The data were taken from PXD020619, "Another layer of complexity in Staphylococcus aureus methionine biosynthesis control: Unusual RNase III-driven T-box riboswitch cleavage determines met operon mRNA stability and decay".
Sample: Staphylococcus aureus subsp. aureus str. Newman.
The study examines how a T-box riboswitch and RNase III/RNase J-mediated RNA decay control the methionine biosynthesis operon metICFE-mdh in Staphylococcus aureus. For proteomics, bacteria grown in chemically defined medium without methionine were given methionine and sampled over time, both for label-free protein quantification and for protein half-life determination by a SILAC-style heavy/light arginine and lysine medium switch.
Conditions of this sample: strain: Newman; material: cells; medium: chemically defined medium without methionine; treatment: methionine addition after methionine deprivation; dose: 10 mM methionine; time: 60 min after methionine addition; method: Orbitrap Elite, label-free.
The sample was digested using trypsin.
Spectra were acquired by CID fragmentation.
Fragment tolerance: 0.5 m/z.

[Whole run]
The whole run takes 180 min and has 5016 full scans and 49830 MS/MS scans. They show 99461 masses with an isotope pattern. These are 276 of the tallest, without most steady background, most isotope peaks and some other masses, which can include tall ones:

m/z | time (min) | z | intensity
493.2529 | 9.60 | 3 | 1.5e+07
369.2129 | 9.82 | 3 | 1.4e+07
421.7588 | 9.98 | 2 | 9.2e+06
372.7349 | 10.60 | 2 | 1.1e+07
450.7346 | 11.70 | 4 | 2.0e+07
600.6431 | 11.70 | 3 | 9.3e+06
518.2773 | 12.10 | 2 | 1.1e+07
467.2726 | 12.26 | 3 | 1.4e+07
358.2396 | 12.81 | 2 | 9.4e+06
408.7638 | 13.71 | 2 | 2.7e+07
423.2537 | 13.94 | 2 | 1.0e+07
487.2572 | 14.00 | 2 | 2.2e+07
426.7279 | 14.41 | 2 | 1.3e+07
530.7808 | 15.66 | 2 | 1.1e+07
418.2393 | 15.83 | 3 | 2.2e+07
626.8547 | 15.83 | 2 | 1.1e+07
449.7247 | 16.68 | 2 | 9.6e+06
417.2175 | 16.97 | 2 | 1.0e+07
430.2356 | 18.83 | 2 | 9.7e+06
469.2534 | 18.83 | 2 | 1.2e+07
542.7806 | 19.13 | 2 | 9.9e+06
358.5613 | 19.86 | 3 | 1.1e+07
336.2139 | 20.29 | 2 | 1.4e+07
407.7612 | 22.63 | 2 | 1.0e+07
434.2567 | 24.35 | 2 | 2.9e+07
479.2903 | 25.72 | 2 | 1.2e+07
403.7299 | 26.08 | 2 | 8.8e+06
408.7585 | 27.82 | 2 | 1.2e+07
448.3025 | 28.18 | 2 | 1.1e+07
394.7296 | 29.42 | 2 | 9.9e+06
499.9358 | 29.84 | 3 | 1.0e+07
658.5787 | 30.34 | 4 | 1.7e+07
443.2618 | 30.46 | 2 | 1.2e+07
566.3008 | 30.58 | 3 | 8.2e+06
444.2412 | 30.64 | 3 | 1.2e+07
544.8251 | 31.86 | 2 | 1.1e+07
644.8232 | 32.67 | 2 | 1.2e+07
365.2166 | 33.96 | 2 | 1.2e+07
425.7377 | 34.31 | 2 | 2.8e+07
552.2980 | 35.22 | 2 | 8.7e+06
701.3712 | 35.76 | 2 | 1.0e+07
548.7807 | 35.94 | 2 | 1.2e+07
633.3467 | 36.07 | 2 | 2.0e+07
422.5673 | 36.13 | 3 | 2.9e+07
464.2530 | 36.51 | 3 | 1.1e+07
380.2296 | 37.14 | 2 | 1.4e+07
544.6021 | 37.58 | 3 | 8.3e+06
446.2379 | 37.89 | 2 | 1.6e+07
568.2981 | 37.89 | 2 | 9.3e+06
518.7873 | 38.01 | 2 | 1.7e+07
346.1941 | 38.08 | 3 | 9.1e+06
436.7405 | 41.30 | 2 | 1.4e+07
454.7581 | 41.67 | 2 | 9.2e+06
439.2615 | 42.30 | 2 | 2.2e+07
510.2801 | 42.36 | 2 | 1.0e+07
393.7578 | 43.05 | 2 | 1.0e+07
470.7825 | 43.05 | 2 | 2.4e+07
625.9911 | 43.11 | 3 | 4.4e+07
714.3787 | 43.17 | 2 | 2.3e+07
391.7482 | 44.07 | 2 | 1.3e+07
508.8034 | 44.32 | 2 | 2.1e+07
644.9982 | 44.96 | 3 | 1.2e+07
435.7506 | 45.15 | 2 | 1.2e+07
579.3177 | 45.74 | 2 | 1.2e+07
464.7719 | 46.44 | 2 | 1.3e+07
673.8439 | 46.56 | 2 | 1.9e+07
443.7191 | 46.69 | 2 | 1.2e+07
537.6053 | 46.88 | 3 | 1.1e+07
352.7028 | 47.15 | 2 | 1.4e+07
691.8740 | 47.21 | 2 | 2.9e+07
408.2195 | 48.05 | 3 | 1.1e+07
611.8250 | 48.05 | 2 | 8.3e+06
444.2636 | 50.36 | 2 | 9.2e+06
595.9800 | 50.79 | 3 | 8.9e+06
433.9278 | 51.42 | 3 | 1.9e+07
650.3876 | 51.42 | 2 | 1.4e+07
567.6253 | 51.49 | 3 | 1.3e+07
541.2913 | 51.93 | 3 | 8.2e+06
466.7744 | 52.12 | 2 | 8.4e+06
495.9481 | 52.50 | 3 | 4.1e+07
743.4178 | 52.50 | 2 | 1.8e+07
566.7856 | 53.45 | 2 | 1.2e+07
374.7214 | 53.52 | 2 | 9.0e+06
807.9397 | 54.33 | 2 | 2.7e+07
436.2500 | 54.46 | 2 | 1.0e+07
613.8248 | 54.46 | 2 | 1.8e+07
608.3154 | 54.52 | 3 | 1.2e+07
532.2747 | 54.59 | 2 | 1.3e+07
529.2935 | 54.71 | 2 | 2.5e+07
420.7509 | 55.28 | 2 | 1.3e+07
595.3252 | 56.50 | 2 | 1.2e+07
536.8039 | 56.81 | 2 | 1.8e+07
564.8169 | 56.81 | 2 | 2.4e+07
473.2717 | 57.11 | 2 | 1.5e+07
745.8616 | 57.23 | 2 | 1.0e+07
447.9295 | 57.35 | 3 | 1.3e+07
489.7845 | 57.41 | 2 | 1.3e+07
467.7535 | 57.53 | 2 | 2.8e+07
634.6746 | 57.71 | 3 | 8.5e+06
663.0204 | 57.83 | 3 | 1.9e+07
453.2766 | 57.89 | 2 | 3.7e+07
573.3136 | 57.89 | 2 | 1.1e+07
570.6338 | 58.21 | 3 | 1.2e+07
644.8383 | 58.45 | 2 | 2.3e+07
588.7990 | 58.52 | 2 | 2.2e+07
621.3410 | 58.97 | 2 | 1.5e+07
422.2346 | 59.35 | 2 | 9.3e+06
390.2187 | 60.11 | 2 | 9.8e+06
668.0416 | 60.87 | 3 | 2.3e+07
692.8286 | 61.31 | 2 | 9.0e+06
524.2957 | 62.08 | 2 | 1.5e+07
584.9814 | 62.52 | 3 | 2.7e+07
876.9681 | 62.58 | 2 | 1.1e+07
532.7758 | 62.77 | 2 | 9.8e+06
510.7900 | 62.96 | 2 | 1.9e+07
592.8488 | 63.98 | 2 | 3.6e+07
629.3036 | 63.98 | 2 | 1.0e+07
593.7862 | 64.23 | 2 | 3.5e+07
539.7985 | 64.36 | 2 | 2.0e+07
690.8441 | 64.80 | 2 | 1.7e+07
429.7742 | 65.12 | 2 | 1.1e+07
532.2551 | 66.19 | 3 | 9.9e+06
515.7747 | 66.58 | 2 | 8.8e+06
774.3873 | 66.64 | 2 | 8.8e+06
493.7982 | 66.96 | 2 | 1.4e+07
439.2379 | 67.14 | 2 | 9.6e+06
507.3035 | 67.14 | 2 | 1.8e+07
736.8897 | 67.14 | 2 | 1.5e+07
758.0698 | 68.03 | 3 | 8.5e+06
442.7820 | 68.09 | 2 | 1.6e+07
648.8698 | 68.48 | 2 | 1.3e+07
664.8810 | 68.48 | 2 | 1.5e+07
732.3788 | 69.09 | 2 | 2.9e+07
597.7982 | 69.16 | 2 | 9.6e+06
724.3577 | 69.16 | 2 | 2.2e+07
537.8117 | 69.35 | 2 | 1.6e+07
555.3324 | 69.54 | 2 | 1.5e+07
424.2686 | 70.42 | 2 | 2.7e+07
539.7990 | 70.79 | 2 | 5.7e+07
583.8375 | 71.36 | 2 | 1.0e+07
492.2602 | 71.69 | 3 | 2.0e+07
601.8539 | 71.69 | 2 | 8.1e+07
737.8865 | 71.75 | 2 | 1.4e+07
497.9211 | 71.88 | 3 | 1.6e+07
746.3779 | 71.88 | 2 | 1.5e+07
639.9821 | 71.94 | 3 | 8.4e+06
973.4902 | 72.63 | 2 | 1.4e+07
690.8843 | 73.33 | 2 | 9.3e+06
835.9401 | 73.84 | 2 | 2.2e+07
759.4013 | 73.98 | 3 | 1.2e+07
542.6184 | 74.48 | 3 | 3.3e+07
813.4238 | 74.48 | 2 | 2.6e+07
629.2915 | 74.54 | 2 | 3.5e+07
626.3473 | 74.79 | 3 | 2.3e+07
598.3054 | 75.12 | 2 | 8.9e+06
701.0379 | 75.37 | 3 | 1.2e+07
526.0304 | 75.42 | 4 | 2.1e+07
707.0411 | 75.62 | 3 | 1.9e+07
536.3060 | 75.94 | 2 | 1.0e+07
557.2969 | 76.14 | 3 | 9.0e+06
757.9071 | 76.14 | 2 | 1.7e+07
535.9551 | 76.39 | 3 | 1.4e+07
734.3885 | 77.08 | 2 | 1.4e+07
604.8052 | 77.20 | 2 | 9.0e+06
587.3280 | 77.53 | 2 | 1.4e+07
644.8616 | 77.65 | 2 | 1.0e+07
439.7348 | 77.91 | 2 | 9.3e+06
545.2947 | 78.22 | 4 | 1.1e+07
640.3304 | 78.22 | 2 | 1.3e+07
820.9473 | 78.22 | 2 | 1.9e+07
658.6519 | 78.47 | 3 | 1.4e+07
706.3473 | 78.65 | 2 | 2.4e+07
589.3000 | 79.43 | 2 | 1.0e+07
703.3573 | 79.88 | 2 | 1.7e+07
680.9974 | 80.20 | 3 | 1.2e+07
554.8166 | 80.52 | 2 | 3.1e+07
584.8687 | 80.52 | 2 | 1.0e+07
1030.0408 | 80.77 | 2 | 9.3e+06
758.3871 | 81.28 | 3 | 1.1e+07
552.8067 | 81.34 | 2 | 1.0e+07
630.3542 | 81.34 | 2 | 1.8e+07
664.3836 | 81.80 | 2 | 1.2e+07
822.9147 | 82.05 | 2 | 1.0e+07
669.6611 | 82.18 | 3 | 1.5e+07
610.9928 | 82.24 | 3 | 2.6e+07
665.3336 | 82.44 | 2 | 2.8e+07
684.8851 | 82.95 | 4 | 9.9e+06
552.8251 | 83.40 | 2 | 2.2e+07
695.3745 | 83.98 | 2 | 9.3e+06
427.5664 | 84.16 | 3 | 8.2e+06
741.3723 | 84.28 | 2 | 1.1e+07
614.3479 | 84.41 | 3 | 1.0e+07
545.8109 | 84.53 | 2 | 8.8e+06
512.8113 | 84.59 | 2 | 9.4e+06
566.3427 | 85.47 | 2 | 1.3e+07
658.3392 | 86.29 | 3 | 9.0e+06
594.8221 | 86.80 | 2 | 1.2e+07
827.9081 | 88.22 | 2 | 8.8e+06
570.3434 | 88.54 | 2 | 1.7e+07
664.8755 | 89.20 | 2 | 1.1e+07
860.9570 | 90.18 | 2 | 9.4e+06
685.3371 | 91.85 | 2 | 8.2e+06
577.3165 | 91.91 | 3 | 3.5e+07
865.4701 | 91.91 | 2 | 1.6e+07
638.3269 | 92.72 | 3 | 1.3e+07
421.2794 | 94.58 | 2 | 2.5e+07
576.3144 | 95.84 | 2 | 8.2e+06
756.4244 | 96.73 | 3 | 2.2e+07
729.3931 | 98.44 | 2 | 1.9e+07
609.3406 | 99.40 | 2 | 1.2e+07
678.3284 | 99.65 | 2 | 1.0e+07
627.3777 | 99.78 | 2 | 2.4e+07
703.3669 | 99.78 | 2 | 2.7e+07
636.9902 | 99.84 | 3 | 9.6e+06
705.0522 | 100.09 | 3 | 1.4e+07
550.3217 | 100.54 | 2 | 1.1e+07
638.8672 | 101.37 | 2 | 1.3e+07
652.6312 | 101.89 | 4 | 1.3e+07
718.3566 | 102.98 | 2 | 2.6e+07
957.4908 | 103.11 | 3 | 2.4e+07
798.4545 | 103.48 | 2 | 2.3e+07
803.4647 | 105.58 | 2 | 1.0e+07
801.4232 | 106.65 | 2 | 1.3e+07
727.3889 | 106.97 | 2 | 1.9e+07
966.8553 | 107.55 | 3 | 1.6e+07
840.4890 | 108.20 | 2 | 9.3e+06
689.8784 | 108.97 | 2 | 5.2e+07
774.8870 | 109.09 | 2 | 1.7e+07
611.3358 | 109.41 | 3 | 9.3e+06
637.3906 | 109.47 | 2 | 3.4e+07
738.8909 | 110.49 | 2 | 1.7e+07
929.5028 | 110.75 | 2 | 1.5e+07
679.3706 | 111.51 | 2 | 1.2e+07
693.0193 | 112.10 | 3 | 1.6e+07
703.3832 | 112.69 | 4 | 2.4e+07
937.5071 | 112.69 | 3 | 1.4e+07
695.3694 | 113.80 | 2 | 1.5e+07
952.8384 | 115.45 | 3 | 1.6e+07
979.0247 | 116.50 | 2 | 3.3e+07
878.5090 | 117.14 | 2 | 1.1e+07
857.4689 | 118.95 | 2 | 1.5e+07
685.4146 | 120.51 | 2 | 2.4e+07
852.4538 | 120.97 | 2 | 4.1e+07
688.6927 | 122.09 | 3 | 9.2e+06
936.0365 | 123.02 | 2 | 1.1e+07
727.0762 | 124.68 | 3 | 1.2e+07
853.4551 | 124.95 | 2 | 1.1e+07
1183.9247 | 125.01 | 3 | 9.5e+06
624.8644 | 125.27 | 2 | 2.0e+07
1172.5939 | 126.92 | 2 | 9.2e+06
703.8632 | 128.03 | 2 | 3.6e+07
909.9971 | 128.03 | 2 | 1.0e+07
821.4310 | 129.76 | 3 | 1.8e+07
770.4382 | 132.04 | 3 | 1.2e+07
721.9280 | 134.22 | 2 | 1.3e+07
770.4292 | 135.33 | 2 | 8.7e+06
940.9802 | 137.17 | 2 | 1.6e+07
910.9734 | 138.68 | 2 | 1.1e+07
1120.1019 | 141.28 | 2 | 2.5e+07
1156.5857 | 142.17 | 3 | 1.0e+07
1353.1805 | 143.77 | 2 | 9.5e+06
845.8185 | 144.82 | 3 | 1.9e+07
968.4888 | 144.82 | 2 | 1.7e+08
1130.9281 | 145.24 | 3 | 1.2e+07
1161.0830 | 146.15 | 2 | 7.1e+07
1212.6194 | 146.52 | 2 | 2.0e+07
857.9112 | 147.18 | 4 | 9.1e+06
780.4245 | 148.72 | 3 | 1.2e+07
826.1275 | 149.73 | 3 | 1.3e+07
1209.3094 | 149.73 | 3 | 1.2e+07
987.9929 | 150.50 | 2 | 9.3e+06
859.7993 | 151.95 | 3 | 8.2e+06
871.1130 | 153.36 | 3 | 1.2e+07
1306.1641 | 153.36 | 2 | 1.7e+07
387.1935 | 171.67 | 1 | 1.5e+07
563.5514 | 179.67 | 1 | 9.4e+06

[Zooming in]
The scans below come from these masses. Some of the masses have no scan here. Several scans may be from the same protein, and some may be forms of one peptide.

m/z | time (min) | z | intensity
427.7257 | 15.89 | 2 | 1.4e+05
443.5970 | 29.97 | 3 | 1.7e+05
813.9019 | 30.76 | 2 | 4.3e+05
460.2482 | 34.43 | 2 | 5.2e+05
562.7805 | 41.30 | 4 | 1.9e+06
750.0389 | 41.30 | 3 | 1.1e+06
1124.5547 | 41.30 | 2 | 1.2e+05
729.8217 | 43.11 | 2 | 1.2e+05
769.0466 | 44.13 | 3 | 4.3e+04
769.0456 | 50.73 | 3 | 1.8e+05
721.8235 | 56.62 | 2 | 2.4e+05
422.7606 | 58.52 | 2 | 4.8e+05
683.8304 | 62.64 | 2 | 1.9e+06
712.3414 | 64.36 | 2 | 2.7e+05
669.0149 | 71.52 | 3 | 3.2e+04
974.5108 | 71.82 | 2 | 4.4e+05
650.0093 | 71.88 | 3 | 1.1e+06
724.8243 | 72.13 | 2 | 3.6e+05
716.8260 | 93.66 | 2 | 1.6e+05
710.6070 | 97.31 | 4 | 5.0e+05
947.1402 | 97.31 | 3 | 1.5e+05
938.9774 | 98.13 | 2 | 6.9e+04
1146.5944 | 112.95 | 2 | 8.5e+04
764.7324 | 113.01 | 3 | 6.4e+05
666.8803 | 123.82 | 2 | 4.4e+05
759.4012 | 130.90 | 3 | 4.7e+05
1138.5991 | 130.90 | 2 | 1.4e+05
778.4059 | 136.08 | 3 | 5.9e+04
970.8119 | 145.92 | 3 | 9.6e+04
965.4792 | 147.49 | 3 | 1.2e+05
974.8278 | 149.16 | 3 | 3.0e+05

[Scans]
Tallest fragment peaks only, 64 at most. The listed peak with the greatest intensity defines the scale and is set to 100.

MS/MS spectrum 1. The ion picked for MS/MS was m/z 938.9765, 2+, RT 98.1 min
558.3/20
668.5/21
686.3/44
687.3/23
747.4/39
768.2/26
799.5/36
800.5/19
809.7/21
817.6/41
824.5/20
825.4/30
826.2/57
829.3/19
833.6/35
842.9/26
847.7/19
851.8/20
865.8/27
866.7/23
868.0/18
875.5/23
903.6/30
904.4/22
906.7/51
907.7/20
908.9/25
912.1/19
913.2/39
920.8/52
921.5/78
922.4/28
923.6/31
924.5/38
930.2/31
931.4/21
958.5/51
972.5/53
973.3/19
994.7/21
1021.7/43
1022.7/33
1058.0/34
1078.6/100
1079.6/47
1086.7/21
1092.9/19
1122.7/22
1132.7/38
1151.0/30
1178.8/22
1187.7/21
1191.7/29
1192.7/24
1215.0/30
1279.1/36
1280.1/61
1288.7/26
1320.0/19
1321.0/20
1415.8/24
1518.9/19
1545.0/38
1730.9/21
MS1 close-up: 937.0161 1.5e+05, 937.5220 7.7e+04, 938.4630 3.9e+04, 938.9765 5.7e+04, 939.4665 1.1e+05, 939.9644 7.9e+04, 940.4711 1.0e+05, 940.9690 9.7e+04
Assignment: [+57.0215]-DAVNTGAIFNNTNEVLK
Confidence in the match: leaning, 70%
Alternative assignments: another sequence or form (doubtful, 30%)
From: DNA-directed RNA polymerase subunit beta' (rpoC, P60284), if the peptide is right
Ion assignments: y9 1078.6; y10 1191.7; y12 1320.0; y14^2 768.2; b5 558.3; b7 686.3; b8 799.5; b14 1518.9; b16 1730.9; b7-18 668.5; y7 or y15^2 817.6; prec-18^2 930.2; b7 13C 687.3; b8 13C 800.5; y9 13C 1079.6; y10 13C 1192.7; y12 13C 1321.0

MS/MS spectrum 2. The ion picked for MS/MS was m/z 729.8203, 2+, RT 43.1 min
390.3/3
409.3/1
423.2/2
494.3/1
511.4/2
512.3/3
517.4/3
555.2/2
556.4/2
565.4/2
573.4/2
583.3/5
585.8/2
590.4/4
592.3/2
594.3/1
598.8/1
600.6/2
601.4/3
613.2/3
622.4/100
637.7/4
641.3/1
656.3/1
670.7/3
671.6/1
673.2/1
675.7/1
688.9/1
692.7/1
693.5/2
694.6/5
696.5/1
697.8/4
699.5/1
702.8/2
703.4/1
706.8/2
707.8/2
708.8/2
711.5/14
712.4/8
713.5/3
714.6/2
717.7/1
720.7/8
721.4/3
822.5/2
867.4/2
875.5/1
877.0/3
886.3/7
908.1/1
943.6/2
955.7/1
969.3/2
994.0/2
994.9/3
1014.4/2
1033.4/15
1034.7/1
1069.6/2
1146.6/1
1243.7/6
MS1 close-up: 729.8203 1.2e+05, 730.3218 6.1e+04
Assignment: TNPIFM[+15.9949]M[+15.9949]SDSGAR
Confidence in the match: confident, 99%
From: DNA-directed RNA polymerase subunit beta' (rpoC, P60284)
Ion assignments: y4 390.3; y6 592.3; y8 886.3; y9 1033.4; y9^2 517.4; y11 1243.7; y11^2 622.4

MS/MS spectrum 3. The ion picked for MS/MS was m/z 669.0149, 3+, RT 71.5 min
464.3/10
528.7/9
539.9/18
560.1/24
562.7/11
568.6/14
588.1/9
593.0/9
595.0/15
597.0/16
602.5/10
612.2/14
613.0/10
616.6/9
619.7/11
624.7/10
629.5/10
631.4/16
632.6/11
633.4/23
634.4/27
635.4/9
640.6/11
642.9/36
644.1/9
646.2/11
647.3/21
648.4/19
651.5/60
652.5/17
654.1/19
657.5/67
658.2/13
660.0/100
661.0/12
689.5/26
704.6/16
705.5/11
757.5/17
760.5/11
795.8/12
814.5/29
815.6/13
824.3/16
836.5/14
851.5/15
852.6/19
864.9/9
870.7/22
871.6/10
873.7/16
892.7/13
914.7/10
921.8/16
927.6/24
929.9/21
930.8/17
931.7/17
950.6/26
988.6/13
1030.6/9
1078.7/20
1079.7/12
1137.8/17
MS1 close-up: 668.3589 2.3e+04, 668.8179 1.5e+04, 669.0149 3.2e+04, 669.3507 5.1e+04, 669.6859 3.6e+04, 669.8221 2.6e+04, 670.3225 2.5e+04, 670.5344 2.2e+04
Assignment: [+57.0215]-KDAVNTGAIFNNTNEVLK
Confidence in the match: doubtful, 20%
Alternative assignments: K[+57.0215]DAVNTGAIFNNTNEVLK (doubtful, 10%); another sequence or form (leaning, 70%)
From: DNA-directed RNA polymerase subunit beta' (rpoC, P60284), if the peptide is right
Ion assignments (top candidate): y5 602.5; y8 931.7; y9 1078.7; y9^2 539.9; y12^2 660.0; b8 814.5; b9 927.6; b9^2 464.3; b11^2 595.0; b15^2 824.3; b16^2 873.7; b12-18^2 642.9; y12-18^2 or b12^2 651.5; b8 13C 815.6; y9 13C 1079.7

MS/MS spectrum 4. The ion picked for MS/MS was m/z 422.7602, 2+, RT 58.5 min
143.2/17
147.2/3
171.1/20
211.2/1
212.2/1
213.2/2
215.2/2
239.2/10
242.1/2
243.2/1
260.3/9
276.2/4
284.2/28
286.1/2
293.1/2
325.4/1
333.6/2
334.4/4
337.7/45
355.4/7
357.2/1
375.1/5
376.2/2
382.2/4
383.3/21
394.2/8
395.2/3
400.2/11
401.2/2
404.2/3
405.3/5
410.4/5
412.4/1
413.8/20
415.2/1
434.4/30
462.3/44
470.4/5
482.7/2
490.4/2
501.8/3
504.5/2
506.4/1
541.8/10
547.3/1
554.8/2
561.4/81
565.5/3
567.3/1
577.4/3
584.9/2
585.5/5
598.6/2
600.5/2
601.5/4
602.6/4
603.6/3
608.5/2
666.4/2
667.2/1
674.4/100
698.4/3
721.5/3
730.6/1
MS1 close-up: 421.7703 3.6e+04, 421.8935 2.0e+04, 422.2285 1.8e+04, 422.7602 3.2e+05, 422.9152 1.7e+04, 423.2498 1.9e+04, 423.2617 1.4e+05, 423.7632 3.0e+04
Assignment: GLLVSDIK
Confidence in the match: confident, 99%
From: DNA-directed RNA polymerase subunit beta' (rpoC, P60284)
Ion assignments: y1 147.2; y2 260.3; y3 375.1; y4 462.3; y5 561.4; y6 674.4; y6^2 337.7; b2 171.1; b3 284.2; b4 383.3; b5 470.4; b6 585.5; b7 698.4; y2-18 242.1; a2 143.2; prec-18^2 413.8; y3 13C 376.2

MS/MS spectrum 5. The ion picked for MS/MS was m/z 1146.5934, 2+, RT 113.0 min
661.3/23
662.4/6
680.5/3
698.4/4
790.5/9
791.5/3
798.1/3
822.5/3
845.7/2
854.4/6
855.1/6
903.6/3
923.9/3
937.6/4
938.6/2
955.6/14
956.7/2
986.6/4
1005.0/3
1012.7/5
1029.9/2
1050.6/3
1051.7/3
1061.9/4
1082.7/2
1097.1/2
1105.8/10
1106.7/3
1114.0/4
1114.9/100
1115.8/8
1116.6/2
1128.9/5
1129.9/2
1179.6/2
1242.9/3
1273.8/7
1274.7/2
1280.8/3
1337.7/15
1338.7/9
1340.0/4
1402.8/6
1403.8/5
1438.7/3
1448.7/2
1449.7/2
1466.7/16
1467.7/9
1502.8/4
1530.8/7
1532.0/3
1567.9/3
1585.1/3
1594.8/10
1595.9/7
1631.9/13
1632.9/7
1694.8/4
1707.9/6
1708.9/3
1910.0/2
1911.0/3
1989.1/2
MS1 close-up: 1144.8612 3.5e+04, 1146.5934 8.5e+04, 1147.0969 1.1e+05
Relative to scan 4, the neutral mass is about 1447.67 Da heavier. Shared peaks include scan 4's b7. Shifted by that mass: that scan's y1 to 1594.8 (y13 here), y2 to 1707.9 (y14 here), y4 to 1910.0 (y16 here).
Assignment: GLLVSDIKEGTEM[+15.9949]IEPFIER
Confidence in the match: confident, 99%
From: DNA-directed RNA polymerase subunit beta' (rpoC, P60284)
Ion assignments: y5 661.3; y6 790.5; y7 903.6; y8 1050.6; y9 1179.6; y11 1337.7; y12 1466.7; y13 1594.8; y13^2 798.1; y14 1707.9; y14^2 854.4; y16 1910.0; y17^2 1005.0; b7 698.4; b10 1012.7; b14 1502.8; b15 1631.9; b18 1989.1; y12-18 1448.7; b7-18 680.5; b9-18 937.6; b9 or y16^2 955.6; y5 13C 662.4; y6 13C 791.5; y11 13C 1338.7; y12 13C 1467.7; y13 13C 1595.9; b15 13C 1632.9; y14 13C 1708.9

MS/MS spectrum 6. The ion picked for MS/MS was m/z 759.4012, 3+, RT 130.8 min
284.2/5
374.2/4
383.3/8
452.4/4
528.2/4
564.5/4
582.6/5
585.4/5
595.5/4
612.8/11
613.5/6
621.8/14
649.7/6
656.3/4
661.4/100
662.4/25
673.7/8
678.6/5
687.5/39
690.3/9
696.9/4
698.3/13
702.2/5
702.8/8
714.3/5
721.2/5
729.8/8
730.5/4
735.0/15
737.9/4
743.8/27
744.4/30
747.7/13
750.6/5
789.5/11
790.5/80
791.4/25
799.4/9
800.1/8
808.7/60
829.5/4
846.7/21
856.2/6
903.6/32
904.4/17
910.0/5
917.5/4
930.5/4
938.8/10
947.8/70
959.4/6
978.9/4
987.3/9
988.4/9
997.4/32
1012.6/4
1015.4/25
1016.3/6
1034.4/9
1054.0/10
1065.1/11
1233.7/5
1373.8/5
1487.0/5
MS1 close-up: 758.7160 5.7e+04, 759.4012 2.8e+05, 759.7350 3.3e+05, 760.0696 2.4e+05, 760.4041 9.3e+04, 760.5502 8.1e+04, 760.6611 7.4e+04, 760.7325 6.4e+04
Against scan 5, this peptide measures about 15.99 Da lighter. Recurring here: that scan's b7, b10, y5, y6 and y7. Shifted by that mass, divided by the ion's charge: scan 5's y8 to 1034.4, y14^2 to 846.7, y17^2 to 997.4.
Assignment: GLLVSDIKEGTEMIEPFIER
Confidence in the match: confident, 99%
From: DNA-directed RNA polymerase subunit beta' (rpoC, P60284)
Ion assignments: y4 564.5; y5 661.4; y6 790.5; y7 903.6; y8 1034.4; y14^2 846.7; y16^2 947.8; y17^2 997.4; y18^2 1054.0; y18^3 702.8; b3 284.2; b4 383.3; b6 585.4; b7 698.3; b10 1012.6; b12^2 621.8; b13 1373.8; b13^2 687.5; b14^2 743.8; b15^2 808.7; b17^2 930.5; b18^2 987.3; b12-18^2 612.8; b15-18^2 799.4; y17-18^2 or y17-17^2 988.4; y5 13C 662.4; y6 13C 791.4; y7 13C 904.4

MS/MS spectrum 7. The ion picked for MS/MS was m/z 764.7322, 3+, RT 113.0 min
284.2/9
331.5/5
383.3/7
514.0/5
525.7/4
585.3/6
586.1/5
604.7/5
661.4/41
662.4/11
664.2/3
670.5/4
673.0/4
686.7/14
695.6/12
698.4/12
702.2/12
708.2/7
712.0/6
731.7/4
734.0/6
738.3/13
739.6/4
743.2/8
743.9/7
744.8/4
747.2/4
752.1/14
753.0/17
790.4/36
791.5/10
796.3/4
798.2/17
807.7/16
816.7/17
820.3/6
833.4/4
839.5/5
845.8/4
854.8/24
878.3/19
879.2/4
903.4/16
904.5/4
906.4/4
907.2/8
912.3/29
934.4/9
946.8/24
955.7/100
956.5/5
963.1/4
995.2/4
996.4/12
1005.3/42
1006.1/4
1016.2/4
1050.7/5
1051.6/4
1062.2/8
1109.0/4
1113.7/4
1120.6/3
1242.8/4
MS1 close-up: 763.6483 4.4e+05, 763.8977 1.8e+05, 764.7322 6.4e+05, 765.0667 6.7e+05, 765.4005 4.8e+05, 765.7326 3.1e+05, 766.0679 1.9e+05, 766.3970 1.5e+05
Same neutral mass as scan 5, at another charge and at about the same time. The peaks in common include that scan's b7, y5, y6, y7, y13^2, y14^2 and y17^2.
Assignment: GLLVSDIKEGTEM[+15.9949]IEPFIER
Confidence in the match: confident, 99%
From: DNA-directed RNA polymerase subunit beta' (rpoC, P60284)
Ion assignments: y5 661.4; y6 790.4; y7 903.4; y12^2 734.0; y13^2 798.2; y14^2 854.8; y15^2 912.3; y16^2 955.7; y17^2 1005.3; b3 284.2; b4 383.3; b6 585.3; b7 698.4; b11 1113.7; b12 1242.8; b13^2 695.6; b14^2 752.1; b15^2 816.7; b18^2 995.2; b15-18^2 807.7; y5 13C 662.4; y6 13C 791.5; y7 13C 904.5

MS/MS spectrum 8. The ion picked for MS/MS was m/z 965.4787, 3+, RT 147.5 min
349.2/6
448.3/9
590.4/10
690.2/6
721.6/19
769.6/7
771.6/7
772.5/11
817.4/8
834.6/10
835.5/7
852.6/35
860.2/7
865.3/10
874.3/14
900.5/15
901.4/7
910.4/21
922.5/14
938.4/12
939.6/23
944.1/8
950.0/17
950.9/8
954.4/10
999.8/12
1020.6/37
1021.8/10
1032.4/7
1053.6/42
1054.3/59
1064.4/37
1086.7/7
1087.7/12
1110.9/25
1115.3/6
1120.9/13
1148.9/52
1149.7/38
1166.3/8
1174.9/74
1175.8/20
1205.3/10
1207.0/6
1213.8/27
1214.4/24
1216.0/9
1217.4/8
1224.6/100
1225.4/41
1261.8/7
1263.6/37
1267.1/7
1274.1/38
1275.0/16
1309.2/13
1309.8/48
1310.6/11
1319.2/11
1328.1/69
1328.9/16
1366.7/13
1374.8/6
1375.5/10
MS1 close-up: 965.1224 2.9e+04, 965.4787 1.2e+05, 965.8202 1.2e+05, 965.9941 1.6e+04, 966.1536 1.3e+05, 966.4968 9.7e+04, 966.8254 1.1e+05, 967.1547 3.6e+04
Assignment: YNAVVEIWTDAKDQIQGELMQSLDK
Confidence in the match: confident, 99%
From: DNA-directed RNA polymerase subunit beta' (rpoC, P60284)
Ion assignments: y5 590.4; y6 721.6; y7 834.6; y9 1020.6; y10 1148.9; y11 1261.8; y15^2 852.6; y16^2 910.4; y18^2 1053.6; y20^2 1174.9; y21^2 1224.6; y22^2 1274.1; b3 349.2; b4 448.3; b15^2 874.3; b16^2 938.4; b19^2 1087.7; b21^2 1217.4; b24^2 1374.8; b7-18 771.6; b7-17 772.5; b15-18^2 865.3; y14^2 or b14^2 817.4; y7 13C 835.5; y9 13C 1021.8; y10 13C 1149.7

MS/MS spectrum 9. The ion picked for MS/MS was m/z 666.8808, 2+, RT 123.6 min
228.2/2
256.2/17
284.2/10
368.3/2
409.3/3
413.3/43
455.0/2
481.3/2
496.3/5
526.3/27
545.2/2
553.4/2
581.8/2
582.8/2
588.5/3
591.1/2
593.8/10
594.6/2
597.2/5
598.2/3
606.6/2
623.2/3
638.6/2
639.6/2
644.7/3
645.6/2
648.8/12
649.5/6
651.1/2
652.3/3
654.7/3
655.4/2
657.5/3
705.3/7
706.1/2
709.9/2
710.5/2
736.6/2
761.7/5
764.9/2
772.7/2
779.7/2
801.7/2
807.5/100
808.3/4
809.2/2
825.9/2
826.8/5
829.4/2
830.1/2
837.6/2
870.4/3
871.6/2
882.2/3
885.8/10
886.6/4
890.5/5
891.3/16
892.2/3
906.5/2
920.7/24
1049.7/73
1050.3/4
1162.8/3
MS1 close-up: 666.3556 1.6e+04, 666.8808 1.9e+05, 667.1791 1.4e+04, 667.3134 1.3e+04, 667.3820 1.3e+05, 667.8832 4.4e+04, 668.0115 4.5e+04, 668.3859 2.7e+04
Assignment: [+57.0215]-IIELPITSSFR
Confidence in the match: fairly confident, 90%
From: DNA-directed RNA polymerase subunit beta' (rpoC, P60284)
Ion assignments: y3 409.3; y4 496.3; y7 807.5; y8 920.7; y9 1049.7; y10 1162.8; b2 284.2; b3 413.3; b4 526.3; b8-18 906.5; a2 256.2

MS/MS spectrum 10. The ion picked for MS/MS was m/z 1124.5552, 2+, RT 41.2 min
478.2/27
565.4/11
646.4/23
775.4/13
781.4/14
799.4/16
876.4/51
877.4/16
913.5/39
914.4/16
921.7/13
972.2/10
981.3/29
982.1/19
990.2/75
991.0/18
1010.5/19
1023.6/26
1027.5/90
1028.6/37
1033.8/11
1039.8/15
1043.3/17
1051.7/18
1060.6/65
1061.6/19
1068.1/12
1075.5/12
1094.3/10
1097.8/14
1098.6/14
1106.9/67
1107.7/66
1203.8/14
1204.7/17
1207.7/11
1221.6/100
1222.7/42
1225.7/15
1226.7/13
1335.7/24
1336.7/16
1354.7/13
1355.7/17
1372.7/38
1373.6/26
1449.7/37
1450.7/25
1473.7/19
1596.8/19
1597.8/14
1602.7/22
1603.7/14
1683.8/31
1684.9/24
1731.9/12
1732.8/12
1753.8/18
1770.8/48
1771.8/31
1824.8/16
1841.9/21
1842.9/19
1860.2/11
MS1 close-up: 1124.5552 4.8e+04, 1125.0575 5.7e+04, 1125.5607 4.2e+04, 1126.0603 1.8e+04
Assignment: IGVHASSFNNPTFTEEQNKK
Confidence in the match: confident, 99%
From: DNA-directed RNA polymerase subunit beta' (rpoC, P60284)
Ion assignments: y5 646.4; y6 775.4; y7 876.4; y8 1023.6; y10 1221.6; y11 1335.7; y12 1449.7; y13 1596.8; y14 1683.8; y15 1770.8; y16 1841.9; y17^2 990.2; y18^2 1039.8; y19^2 1068.1; b5 478.2; b6 565.4; b8 799.4; b9 913.5; b10 1027.5; b12 1225.7; b13 1372.7; b14 1473.7; b15 1602.7; b16 1731.9; b19^2 1051.7; y15-17 1753.8; b8-18 781.4; b10-17 1010.5; b12-18 1207.7; b13-18 1354.7; b13-17 1355.7; y7 13C 877.4; b9 13C 914.4; b10 13C 1028.6; y10 13C 1222.7; b12 13C 1226.7; y11 13C 1336.7; b13 13C 1373.6; y12 13C 1450.7; y13 13C 1597.8; b15 13C 1603.7; y14 13C 1684.9; b16 13C 1732.8; y15 13C 1771.8

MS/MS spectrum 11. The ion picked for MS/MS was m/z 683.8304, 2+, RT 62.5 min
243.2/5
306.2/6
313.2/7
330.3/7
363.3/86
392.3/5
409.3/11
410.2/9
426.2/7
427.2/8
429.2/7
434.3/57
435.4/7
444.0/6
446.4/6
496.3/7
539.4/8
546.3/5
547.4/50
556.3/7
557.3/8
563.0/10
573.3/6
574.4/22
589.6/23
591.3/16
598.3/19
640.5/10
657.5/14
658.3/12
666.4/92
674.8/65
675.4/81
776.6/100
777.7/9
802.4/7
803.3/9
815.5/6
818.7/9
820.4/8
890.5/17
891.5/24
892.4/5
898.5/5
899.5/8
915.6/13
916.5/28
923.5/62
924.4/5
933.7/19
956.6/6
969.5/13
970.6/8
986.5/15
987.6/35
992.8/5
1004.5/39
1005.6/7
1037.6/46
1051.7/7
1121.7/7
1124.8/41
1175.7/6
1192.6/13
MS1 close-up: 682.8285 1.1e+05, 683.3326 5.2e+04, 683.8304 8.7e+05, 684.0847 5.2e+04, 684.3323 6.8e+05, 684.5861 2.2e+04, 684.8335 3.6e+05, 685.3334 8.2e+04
Assignment: GNASNFTQLAGMR
Confidence in the match: confident, 99%
From: DNA-directed RNA polymerase subunit beta' (rpoC, P60284)
Ion assignments: y2 306.2; y3 363.3; y4 434.3; y5 547.4; y6 675.4; y7 776.6; y8 923.5; y9 1037.6; y10 1124.8; y10^2 563.0; y11^2 598.3; b3 243.2; b4 330.3; b6 591.3; b8 820.4; b9 933.7; b10 1004.5; b12 1192.6; y6-18 657.5; y11-18^2 589.6; b4-17 313.2; b5-18 426.2; b5-17 427.2; b6-18 573.3; b6-17 574.4; b8-18 802.4; b8-17 803.3; b9-18 915.6; b9-17 916.5; b12-17 1175.7; prec-18^2 674.8; y4 13C 435.4; y7 13C 777.7; y8 13C 924.4; b10 13C 1005.6

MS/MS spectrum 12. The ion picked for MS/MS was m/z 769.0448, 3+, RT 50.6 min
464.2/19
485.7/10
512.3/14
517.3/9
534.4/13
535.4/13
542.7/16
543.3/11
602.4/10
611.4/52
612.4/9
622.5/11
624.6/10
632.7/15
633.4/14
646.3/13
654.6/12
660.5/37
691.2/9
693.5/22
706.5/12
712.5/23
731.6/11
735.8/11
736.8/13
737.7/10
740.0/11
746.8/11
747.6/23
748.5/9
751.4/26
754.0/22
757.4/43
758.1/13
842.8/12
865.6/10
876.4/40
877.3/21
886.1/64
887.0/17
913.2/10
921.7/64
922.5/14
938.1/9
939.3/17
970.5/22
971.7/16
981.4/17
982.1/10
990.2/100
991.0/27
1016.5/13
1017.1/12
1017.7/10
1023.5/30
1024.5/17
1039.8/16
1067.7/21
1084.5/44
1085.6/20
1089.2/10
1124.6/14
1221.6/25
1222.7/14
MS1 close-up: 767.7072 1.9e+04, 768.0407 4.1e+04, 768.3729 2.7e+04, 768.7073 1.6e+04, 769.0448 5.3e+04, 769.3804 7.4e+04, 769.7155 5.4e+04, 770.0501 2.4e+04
Against scan 10, this peptide measures about 57.02 Da heavier. The peaks in common include that scan's y5, y7, y8, y10 and y17^2. Moved by the same mass: scan 10's b9 to 970.5, b10 to 1084.5.
Assignment: [+57.0215]-IGVHASSFNNPTFTEEQNKK
Confidence in the match: leaning, 70%
Alternative assignments: another sequence or form (doubtful, 30%)
From: DNA-directed RNA polymerase subunit beta' (rpoC, P60284), if the peptide is right
Ion assignments: y4 517.3; y5 646.3; y7 876.4; y8 1023.5; y9 1124.6; y10 1221.6; y10^2 611.4; y15^2 886.1; y16^2 921.7; y17^2 990.2; y17^3 660.5; b4 464.2; b9 970.5; b10 1084.5; b10^2 542.7; y7 13C 877.3; b9 13C 971.7; y8 13C 1024.5; b10 13C 1085.6; y10 13C 1222.7

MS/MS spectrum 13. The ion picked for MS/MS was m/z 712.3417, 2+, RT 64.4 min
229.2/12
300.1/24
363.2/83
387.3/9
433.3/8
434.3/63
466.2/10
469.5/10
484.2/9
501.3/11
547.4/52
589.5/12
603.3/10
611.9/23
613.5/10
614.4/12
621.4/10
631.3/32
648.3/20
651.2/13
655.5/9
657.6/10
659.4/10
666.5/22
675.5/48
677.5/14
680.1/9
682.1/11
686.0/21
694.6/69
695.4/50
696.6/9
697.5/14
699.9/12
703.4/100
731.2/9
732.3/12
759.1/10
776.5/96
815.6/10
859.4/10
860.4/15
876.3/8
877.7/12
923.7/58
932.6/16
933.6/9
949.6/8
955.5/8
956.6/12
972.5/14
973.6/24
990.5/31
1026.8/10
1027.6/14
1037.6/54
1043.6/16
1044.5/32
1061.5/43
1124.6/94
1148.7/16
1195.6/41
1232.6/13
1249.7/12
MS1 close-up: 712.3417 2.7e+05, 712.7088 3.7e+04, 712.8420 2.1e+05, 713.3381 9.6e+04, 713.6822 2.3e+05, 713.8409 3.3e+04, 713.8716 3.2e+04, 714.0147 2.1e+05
Compared with scan 11, the neutral mass is about 57.02 Da heavier. Shared peaks include that scan's y3, y4, y5, y6, y7, y8, y9 and y10. Moved by the same mass: scan 11's b3 to 300.1, b4 to 387.3, b6 to 648.3, b9 to 990.5, b10 to 1061.5.
Assignment: [+57.0215]-GNASNFTQLAGMR
Confidence in the match: leaning, 75%
Alternative assignments: another sequence or form (doubtful, 25%)
From: DNA-directed RNA polymerase subunit beta' (rpoC, P60284), if the peptide is right
Ion assignments: y3 363.2; y4 434.3; y5 547.4; y6 675.5; y7 776.5; y8 923.7; y9 1037.6; y10 1124.6; y11 1195.6; y12^2 655.5; b2 229.2; b3 300.1; b4 387.3; b5 501.3; b6 648.3; b9 990.5; b10 1061.5; b12 1249.7; b5-17 484.2; b6-17 631.3; b7-17 732.3; b8-18 859.4; b8-17 860.4; b9-18 972.5; b9-17 973.6; b10-17 1044.5; b12-17 1232.6; prec-18^2 703.4

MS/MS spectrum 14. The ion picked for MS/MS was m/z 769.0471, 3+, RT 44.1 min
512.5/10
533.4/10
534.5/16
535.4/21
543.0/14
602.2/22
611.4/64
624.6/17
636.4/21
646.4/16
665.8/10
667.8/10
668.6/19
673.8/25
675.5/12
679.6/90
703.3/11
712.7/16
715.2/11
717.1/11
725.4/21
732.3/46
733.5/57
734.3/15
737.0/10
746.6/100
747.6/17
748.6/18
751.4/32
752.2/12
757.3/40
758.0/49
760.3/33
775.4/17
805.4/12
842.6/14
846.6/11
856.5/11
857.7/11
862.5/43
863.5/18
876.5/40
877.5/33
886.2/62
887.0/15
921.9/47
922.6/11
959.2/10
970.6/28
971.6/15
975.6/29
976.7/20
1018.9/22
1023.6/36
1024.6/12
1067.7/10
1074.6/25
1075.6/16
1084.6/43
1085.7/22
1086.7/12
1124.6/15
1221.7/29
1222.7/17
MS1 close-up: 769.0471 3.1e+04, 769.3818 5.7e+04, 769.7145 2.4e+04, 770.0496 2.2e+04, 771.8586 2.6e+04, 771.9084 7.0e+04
Compared with scan 10, this peptide measures about 57.02 Da heavier. The peaks in common include scan 10's y5, y6, y7, y8 and y10. Shifted by that mass: that scan's b5 to 535.4, b8 to 856.5, b9 to 970.6, b10 to 1084.6.
Assignment: [+57.0215]-IGVHASSFNNPTFTEEQNKK
Confidence in the match: tentative, 60%
Alternative assignments: IGVH[+57.0215]ASSFNNPTFTEEQNKK (doubtful, 30%)
From: DNA-directed RNA polymerase subunit beta' (rpoC, P60284)
Ion assignments (top candidate): y5 646.4; y6 775.4; y7 876.5; y8 1023.6; y8^2 512.5; y9 1124.6; y10 1221.7; y10^2 611.4; y11^2 668.6; y12^2 725.4; y14^2 842.6; y15^2 886.2; y16^2 921.9; b5 535.4; b8 856.5; b9 970.6; b10 1084.6; b10^2 543.0; b17^2 959.2; b9 13C 971.6; y8 13C 1024.6; b10 13C 1085.7; y10 13C 1222.7

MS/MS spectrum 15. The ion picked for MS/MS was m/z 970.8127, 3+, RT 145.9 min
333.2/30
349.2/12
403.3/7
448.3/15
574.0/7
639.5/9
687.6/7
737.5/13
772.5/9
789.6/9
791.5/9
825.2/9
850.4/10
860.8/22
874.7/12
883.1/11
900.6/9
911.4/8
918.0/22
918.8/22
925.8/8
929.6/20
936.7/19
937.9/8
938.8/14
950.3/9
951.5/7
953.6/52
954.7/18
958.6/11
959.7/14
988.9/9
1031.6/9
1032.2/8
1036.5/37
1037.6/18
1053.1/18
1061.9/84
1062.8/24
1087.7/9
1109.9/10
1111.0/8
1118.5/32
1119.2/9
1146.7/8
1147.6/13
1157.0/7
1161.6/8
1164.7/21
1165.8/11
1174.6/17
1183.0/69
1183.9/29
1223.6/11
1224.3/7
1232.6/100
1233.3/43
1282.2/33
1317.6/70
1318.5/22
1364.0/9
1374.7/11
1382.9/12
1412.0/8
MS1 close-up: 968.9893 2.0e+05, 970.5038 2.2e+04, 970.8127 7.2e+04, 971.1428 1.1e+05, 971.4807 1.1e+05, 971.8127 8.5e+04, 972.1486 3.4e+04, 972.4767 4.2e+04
Against scan 8, the neutral mass is about 16.00 Da heavier. Shared peaks include that scan's b3, b4 and b19^2. Shifted by that mass, divided by the ion's charge: that scan's b24^2 to 1382.9, y6 to 737.5, y7 to 850.4, y9 to 1036.5, y10 to 1164.7.
Assignment: YNAVVEIWTDAKDQIQGELM[+15.9949]QSLDK
Confidence in the match: confident, 99%
From: DNA-directed RNA polymerase subunit beta' (rpoC, P60284)
Ion assignments: y6 737.5; y7 850.4; y9 1036.5; y10 1164.7; y11^2 639.5; y14^2 825.2; y15^2 860.8; y16^2 918.0; y18^2 1061.9; y19^2 1118.5; y20^2 1183.0; y21^2 1232.6; y23^2 1317.6; b3 349.2; b4 448.3; b7 789.6; b19^2 1087.7; b24^2 1382.9; y10-18 1146.7; y10-17 1147.6; y17-18^2 959.7; b7-17 772.5; b10-17 1174.6; y9 13C 1037.6; y10 13C 1165.8

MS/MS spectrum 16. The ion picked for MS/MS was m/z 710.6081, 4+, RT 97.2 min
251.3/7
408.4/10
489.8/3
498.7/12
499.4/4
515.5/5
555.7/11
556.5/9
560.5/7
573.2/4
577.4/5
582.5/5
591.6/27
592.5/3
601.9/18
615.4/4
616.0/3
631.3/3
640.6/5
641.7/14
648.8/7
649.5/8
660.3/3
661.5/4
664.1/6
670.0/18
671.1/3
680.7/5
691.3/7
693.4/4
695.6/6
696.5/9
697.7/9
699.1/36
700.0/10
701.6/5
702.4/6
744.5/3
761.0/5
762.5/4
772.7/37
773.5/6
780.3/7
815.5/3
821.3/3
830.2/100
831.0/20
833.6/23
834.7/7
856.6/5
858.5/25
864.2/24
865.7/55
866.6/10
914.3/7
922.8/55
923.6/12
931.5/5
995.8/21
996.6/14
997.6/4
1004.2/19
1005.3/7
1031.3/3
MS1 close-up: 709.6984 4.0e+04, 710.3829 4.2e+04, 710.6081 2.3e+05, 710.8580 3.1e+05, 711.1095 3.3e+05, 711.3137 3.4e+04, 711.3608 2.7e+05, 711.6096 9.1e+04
Assignment: LHPLVTTAYNADFDGDQMAVHVPLSK
Confidence in the match: confident, 99%
From: DNA-directed RNA polymerase subunit beta' (rpoC, P60284)
Ion assignments: y12^2 641.7; y13^2 699.1; y14^2 772.7; y15^2 830.2; y17^2 922.8; y18^2 1004.2; y18^3 670.0; b2 251.3; b5 560.5; b6 661.5; b8 833.6; b9^2 498.7; b11^2 591.6; b18^2 995.8; b7-18 744.5; b8-18 815.5; b10^2 or y10^2 555.7; y16^2 or b16^2 865.7; b8 13C 834.7

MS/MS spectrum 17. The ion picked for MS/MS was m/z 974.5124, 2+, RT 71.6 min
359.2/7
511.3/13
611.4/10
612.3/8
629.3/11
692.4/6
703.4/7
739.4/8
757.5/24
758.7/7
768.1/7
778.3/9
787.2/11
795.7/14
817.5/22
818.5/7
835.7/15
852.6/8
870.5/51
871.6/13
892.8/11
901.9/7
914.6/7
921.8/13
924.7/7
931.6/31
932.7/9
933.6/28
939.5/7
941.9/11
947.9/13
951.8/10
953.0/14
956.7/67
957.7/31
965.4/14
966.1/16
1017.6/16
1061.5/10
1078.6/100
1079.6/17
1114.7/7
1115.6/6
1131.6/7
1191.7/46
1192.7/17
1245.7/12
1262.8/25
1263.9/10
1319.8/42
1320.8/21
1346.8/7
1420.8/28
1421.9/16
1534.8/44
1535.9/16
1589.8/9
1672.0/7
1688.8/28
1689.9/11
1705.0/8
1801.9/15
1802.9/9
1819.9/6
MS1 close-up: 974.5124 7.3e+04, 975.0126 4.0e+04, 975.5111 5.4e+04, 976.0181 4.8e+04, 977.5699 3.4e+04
Assignment: KDAVNTGAIFNNTNEVLK
Confidence in the match: confident, 99%
From: DNA-directed RNA polymerase subunit beta' (rpoC, P60284)
Ion assignments: y3 359.2; y6 703.4; y7 817.5; y8 931.6; y9 1078.6; y10 1191.7; y11 1262.8; y12 1319.8; y13 1420.8; y14 1534.8; y14^2 768.1; y16 1705.0; y17 1819.9; b6 629.3; b8 757.5; b9 870.5; b10 1017.6; b11 1131.6; b12 1245.7; b13 1346.8; b15 1589.8; b15^2 795.7; b16 1688.8; b17 1801.9; y8-17 914.6; y9-17 1061.5; b5-17 511.3; b6-18 611.4; b8-18 739.4; b9-18 852.6; b11-17 1114.7; b16-17 1672.0; b8 13C 758.7; y7 13C 818.5; b9 13C 871.6; y8 13C 932.7; y9 13C 1079.6; b11-17 13C 1115.6; y10 13C 1192.7; y11 13C 1263.9; y12 13C 1320.8; y13 13C 1421.9; y14 13C 1535.9; b16 13C 1689.9; b17 13C 1802.9

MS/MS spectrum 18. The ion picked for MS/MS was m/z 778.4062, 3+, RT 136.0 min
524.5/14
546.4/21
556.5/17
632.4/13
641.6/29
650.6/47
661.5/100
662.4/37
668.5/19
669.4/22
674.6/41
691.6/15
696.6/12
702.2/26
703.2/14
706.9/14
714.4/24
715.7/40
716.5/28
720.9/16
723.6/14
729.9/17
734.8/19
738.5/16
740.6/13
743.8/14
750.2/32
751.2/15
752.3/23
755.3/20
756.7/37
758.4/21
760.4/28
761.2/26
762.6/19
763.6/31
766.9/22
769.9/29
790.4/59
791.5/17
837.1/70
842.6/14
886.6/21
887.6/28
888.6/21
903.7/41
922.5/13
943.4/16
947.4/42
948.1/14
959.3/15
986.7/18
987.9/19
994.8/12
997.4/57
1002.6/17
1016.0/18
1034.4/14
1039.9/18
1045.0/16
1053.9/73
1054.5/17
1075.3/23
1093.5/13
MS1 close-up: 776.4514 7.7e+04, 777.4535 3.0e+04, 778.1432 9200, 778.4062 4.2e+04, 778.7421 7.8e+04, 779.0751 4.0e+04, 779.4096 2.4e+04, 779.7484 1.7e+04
Compared with scan 6, the neutral mass is about 57.01 Da heavier. Recurring here: that scan's y5, y6, y7, y8, y16^2, y17^2 and y18^2. Moved by the same mass, divided by the ion's charge: scan 6's b12^2 to 650.6, b15^2 to 837.1, b17^2 to 959.3.
Assignment: [+57.0215]-GLLVSDIKEGTEMIEPFIER
Confidence in the match: tentative, 55%
Alternative assignments: another sequence or form (tentative, 45%)
From: DNA-directed RNA polymerase subunit beta' (rpoC, P60284), if the peptide is right
Ion assignments: y5 661.5; y6 790.4; y7 903.7; y8 1034.4; y16^2 947.4; y17^2 997.4; y18^2 1053.9; b12^2 650.6; b15^2 837.1; b17^2 959.3; y4-18 546.4; b14-18^2 763.6; y5 13C 662.4; y6 13C 791.5

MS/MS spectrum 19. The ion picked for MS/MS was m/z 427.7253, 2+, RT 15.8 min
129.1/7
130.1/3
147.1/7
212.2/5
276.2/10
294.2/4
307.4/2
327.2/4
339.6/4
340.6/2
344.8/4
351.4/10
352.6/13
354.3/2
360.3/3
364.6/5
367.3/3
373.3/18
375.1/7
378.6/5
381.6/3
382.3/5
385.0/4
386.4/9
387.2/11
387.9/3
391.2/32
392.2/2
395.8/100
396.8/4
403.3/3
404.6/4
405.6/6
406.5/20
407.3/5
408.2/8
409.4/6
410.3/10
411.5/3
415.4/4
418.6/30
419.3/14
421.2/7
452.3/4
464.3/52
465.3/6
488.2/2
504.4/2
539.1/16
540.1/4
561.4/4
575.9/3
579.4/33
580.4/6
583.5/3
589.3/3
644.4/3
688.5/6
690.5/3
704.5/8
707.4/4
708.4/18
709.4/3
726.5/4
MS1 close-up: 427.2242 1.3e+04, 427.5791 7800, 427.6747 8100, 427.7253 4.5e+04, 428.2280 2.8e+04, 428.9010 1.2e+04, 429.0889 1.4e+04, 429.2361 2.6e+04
Assignment: M[+15.9949]KDLGFK
Confidence in the match: confident, 99%
From: DNA-directed RNA polymerase subunit beta' (rpoC, P60284)
Ion assignments: y1 147.1; y2 294.2; y3 351.4; y4 464.3; y5 579.4; y6 707.4; b2 276.2; b3 391.2; b4 504.4; b6 708.4; y1-18 129.1; b3-18 373.3; prec-18^2 418.6; b3 13C 392.2; y4 13C 465.3; y5 13C 580.4; b6 13C 709.4

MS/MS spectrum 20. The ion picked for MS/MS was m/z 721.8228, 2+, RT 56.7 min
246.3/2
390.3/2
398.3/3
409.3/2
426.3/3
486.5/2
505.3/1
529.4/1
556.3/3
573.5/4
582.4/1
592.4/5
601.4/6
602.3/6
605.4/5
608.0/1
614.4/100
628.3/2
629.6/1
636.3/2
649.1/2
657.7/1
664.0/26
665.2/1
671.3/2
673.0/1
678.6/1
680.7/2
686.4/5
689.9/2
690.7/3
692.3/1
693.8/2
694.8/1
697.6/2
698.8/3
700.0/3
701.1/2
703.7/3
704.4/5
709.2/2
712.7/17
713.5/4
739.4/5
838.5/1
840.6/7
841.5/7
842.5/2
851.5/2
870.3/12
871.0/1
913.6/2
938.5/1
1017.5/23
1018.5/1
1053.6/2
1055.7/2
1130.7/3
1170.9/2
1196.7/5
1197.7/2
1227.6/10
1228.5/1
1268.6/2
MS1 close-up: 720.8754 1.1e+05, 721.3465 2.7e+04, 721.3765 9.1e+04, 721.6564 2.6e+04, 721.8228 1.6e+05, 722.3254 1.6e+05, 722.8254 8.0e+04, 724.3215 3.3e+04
Compared with scan 2, the neutral mass is about 15.99 Da lighter. The peaks in common include that scan's y4 and y6. Moved by the same mass, divided by the ion's charge: that scan's y8 to 870.3, y9 to 1017.5, y11 to 1227.6, y11^2 to 614.4.
Assignment: TNPIFMM[+15.9949]SDSGAR
Confidence in the match: confident, 99%
From: DNA-directed RNA polymerase subunit beta' (rpoC, P60284)
Ion assignments: y2 246.3; y4 390.3; y5 505.3; y6 592.4; y7 739.4; y8 870.3; y9 1017.5; y10 1130.7; y11 1227.6; y11^2 614.4; b4 426.3; b5 573.5; b6 704.4; b7 851.5; b8 938.5; b9 1053.6; b12 1268.6; y11-18^2 605.4; b5-17 556.3; b6-18 686.4; a4 398.3; prec-18^2 712.7; y9 13C 1018.5; y11 13C 1228.5

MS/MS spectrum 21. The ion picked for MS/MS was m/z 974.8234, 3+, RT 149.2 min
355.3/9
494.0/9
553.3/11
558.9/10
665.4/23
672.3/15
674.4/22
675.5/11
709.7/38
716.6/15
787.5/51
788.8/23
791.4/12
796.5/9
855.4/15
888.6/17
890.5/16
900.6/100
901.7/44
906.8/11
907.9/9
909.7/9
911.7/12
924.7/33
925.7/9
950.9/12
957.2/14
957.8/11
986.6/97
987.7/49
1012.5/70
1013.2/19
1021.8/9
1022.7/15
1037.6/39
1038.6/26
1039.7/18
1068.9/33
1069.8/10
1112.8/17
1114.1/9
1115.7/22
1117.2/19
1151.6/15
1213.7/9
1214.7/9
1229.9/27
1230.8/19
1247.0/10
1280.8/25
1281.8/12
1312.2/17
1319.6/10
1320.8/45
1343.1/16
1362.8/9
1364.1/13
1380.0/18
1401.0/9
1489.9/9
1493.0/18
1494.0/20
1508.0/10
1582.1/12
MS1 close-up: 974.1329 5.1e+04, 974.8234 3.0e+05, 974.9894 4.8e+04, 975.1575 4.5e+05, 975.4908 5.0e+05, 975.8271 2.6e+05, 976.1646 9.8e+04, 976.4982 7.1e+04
Assignment: [+57.0215]-IIFNEIIPDSFAYINEPTQENLER
Confidence in the match: tentative, 40%
Alternative assignments: another sequence or form (tentative, 60%)
From: DNA-directed RNA polymerase subunit beta' (rpoC, P60284), if the peptide is right
Ion assignments: y8 986.6; y8^2 494.0; y9 1115.7; y18^2 1068.9; y21^2 1247.0; b5 674.4; b6 787.5; b7 900.6; b9 1112.8; b12^2 709.7; b5 13C 675.5; b7 13C 901.7; y8 13C 987.7

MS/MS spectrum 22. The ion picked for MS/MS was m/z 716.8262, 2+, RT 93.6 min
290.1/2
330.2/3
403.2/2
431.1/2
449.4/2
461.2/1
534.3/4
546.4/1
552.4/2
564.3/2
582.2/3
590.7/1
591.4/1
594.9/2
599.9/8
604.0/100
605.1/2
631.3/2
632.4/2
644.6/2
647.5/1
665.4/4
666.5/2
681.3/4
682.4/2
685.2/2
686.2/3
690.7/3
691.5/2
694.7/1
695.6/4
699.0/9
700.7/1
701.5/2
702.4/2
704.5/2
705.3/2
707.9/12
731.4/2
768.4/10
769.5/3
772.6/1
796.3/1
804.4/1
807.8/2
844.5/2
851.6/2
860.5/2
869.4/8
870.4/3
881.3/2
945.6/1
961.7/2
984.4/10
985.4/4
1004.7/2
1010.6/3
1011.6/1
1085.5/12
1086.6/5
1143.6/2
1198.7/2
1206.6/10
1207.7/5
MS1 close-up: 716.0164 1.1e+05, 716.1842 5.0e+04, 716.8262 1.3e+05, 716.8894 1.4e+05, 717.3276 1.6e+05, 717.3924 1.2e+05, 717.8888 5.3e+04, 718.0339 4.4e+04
Assignment: FSITDTSM[+15.9949]MLDR
Confidence in the match: fairly confident, 95%
From: DNA-directed RNA polymerase subunit beta' (rpoC, P60284)
Ion assignments: y2 290.1; y3 403.2; y4 534.3; y5 681.3; y6 768.4; y7 869.4; y8 984.4; y9 1085.5; y10^2 599.9; b4 449.4; b6 665.4; b3-18 330.2; b8-18 881.3; prec-18^2 707.9; b6 13C 666.5; y5 13C 682.4; y6 13C 769.5; y7 13C 870.4; y8 13C 985.4; y9 13C 1086.6

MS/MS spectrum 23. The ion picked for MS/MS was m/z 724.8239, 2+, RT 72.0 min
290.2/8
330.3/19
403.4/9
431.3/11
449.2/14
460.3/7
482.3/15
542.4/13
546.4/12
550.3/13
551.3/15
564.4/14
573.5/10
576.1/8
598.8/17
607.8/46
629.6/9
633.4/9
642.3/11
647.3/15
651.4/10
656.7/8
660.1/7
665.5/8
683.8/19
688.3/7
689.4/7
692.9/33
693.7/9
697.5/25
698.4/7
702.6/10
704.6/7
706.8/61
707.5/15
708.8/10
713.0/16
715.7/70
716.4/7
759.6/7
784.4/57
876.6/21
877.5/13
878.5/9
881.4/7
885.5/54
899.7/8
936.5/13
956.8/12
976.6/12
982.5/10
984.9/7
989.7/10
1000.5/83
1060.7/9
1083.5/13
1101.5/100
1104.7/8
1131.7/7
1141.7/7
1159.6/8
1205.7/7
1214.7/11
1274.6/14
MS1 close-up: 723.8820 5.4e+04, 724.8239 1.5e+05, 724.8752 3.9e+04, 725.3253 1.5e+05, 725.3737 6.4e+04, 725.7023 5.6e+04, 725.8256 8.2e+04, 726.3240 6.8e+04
Against scan 22, the neutral mass is about 16.00 Da heavier. Recurring here: scan 22's b4, b6, y2 and y3. Moved by the same mass: scan 22's y4 to 550.3, y5 to 697.5, y6 to 784.4, y7 to 885.5, y8 to 1000.5.
Assignment: FSITDTSM[+15.9949]M[+15.9949]LDR
Confidence in the match: confident, 99%
From: DNA-directed RNA polymerase subunit beta' (rpoC, P60284)
Ion assignments: y2 290.2; y3 403.4; y4 550.3; y5 697.5; y6 784.4; y7 885.5; y8 1000.5; y9 1101.5; y9^2 551.3; y10 1214.7; y10^2 607.8; y11^2 651.4; b4 449.2; b5 564.4; b6 665.5; b10 1159.6; b11 1274.6; y8-18 982.5; y9-18 1083.5; b3-18 330.3; b4-18 431.3; b5-18 546.4; b6-18 647.3; b8-18 881.4; b10-18 1141.7; a10 1131.7; prec-18^2 715.7; y5 13C 698.4

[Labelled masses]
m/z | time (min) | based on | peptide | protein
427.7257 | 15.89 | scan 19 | M[+15.9949]KDLGFK | rpoC
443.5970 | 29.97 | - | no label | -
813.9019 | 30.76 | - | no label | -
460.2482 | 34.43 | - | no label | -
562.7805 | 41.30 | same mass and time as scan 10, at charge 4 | IGVHASSFNNPTFTEEQNKK | rpoC
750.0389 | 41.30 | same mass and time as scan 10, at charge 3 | IGVHASSFNNPTFTEEQNKK | rpoC
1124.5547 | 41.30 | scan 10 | IGVHASSFNNPTFTEEQNKK | rpoC
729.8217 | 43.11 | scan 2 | TNPIFM[+15.9949]M[+15.9949]SDSGAR | rpoC
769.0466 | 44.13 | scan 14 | [+57.0215]-IGVHASSFNNPTFTEEQNKK (site uncertain) | rpoC
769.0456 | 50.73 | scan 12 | [+57.0215]-IGVHASSFNNPTFTEEQNKK (uncertain) | rpoC, if the peptide is right
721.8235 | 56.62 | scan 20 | TNPIFMM[+15.9949]SDSGAR | rpoC
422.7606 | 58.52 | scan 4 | GLLVSDIK | rpoC
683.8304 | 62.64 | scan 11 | GNASNFTQLAGMR | rpoC
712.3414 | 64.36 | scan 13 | [+57.0215]-GNASNFTQLAGMR (uncertain) | rpoC, if the peptide is right
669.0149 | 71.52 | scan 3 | [+57.0215]-KDAVNTGAIFNNTNEVLK (only a guess) | rpoC, if the peptide is right
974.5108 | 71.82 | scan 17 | KDAVNTGAIFNNTNEVLK | rpoC
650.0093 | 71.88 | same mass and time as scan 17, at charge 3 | KDAVNTGAIFNNTNEVLK | rpoC
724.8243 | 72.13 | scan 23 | FSITDTSM[+15.9949]M[+15.9949]LDR | rpoC
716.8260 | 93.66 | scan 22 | FSITDTSM[+15.9949]MLDR | rpoC
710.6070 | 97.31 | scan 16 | LHPLVTTAYNADFDGDQMAVHVPLSK | rpoC
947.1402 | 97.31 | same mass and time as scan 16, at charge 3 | LHPLVTTAYNADFDGDQMAVHVPLSK | rpoC
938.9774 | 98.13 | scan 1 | [+57.0215]-DAVNTGAIFNNTNEVLK (uncertain) | rpoC, if the peptide is right
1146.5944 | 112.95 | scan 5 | GLLVSDIKEGTEM[+15.9949]IEPFIER | rpoC
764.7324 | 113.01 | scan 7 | GLLVSDIKEGTEM[+15.9949]IEPFIER | rpoC
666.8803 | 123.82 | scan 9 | [+57.0215]-IIELPITSSFR | rpoC
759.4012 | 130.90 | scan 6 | GLLVSDIKEGTEMIEPFIER | rpoC
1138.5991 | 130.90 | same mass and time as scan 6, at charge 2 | GLLVSDIKEGTEMIEPFIER | rpoC
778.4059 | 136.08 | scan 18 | [+57.0215]-GLLVSDIKEGTEMIEPFIER (uncertain) | rpoC, if the peptide is right
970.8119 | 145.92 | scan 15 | YNAVVEIWTDAKDQIQGELM[+15.9949]QSLDK | rpoC
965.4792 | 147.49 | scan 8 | YNAVVEIWTDAKDQIQGELMQSLDK | rpoC
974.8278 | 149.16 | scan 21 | [+57.0215]-IIFNEIIPDSFAYINEPTQENLER (only a guess) | rpoC, if the peptide is right

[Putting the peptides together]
- Scans 2, 4, 5, 6, 7, 8, 9, 10, 11, 14, 15, 16, 17, 19, 20, 22 and 23: 11 peptides of DNA-directed RNA polymerase subunit beta' (rpoC, P60284). These scans cover residues 438-463, 507-524, 537-556, 635-653, 702-752, 762-772 and 827-846 of its 1207 residues. Scans 1, 3, 12, 13, 18 and 21 may belong here too.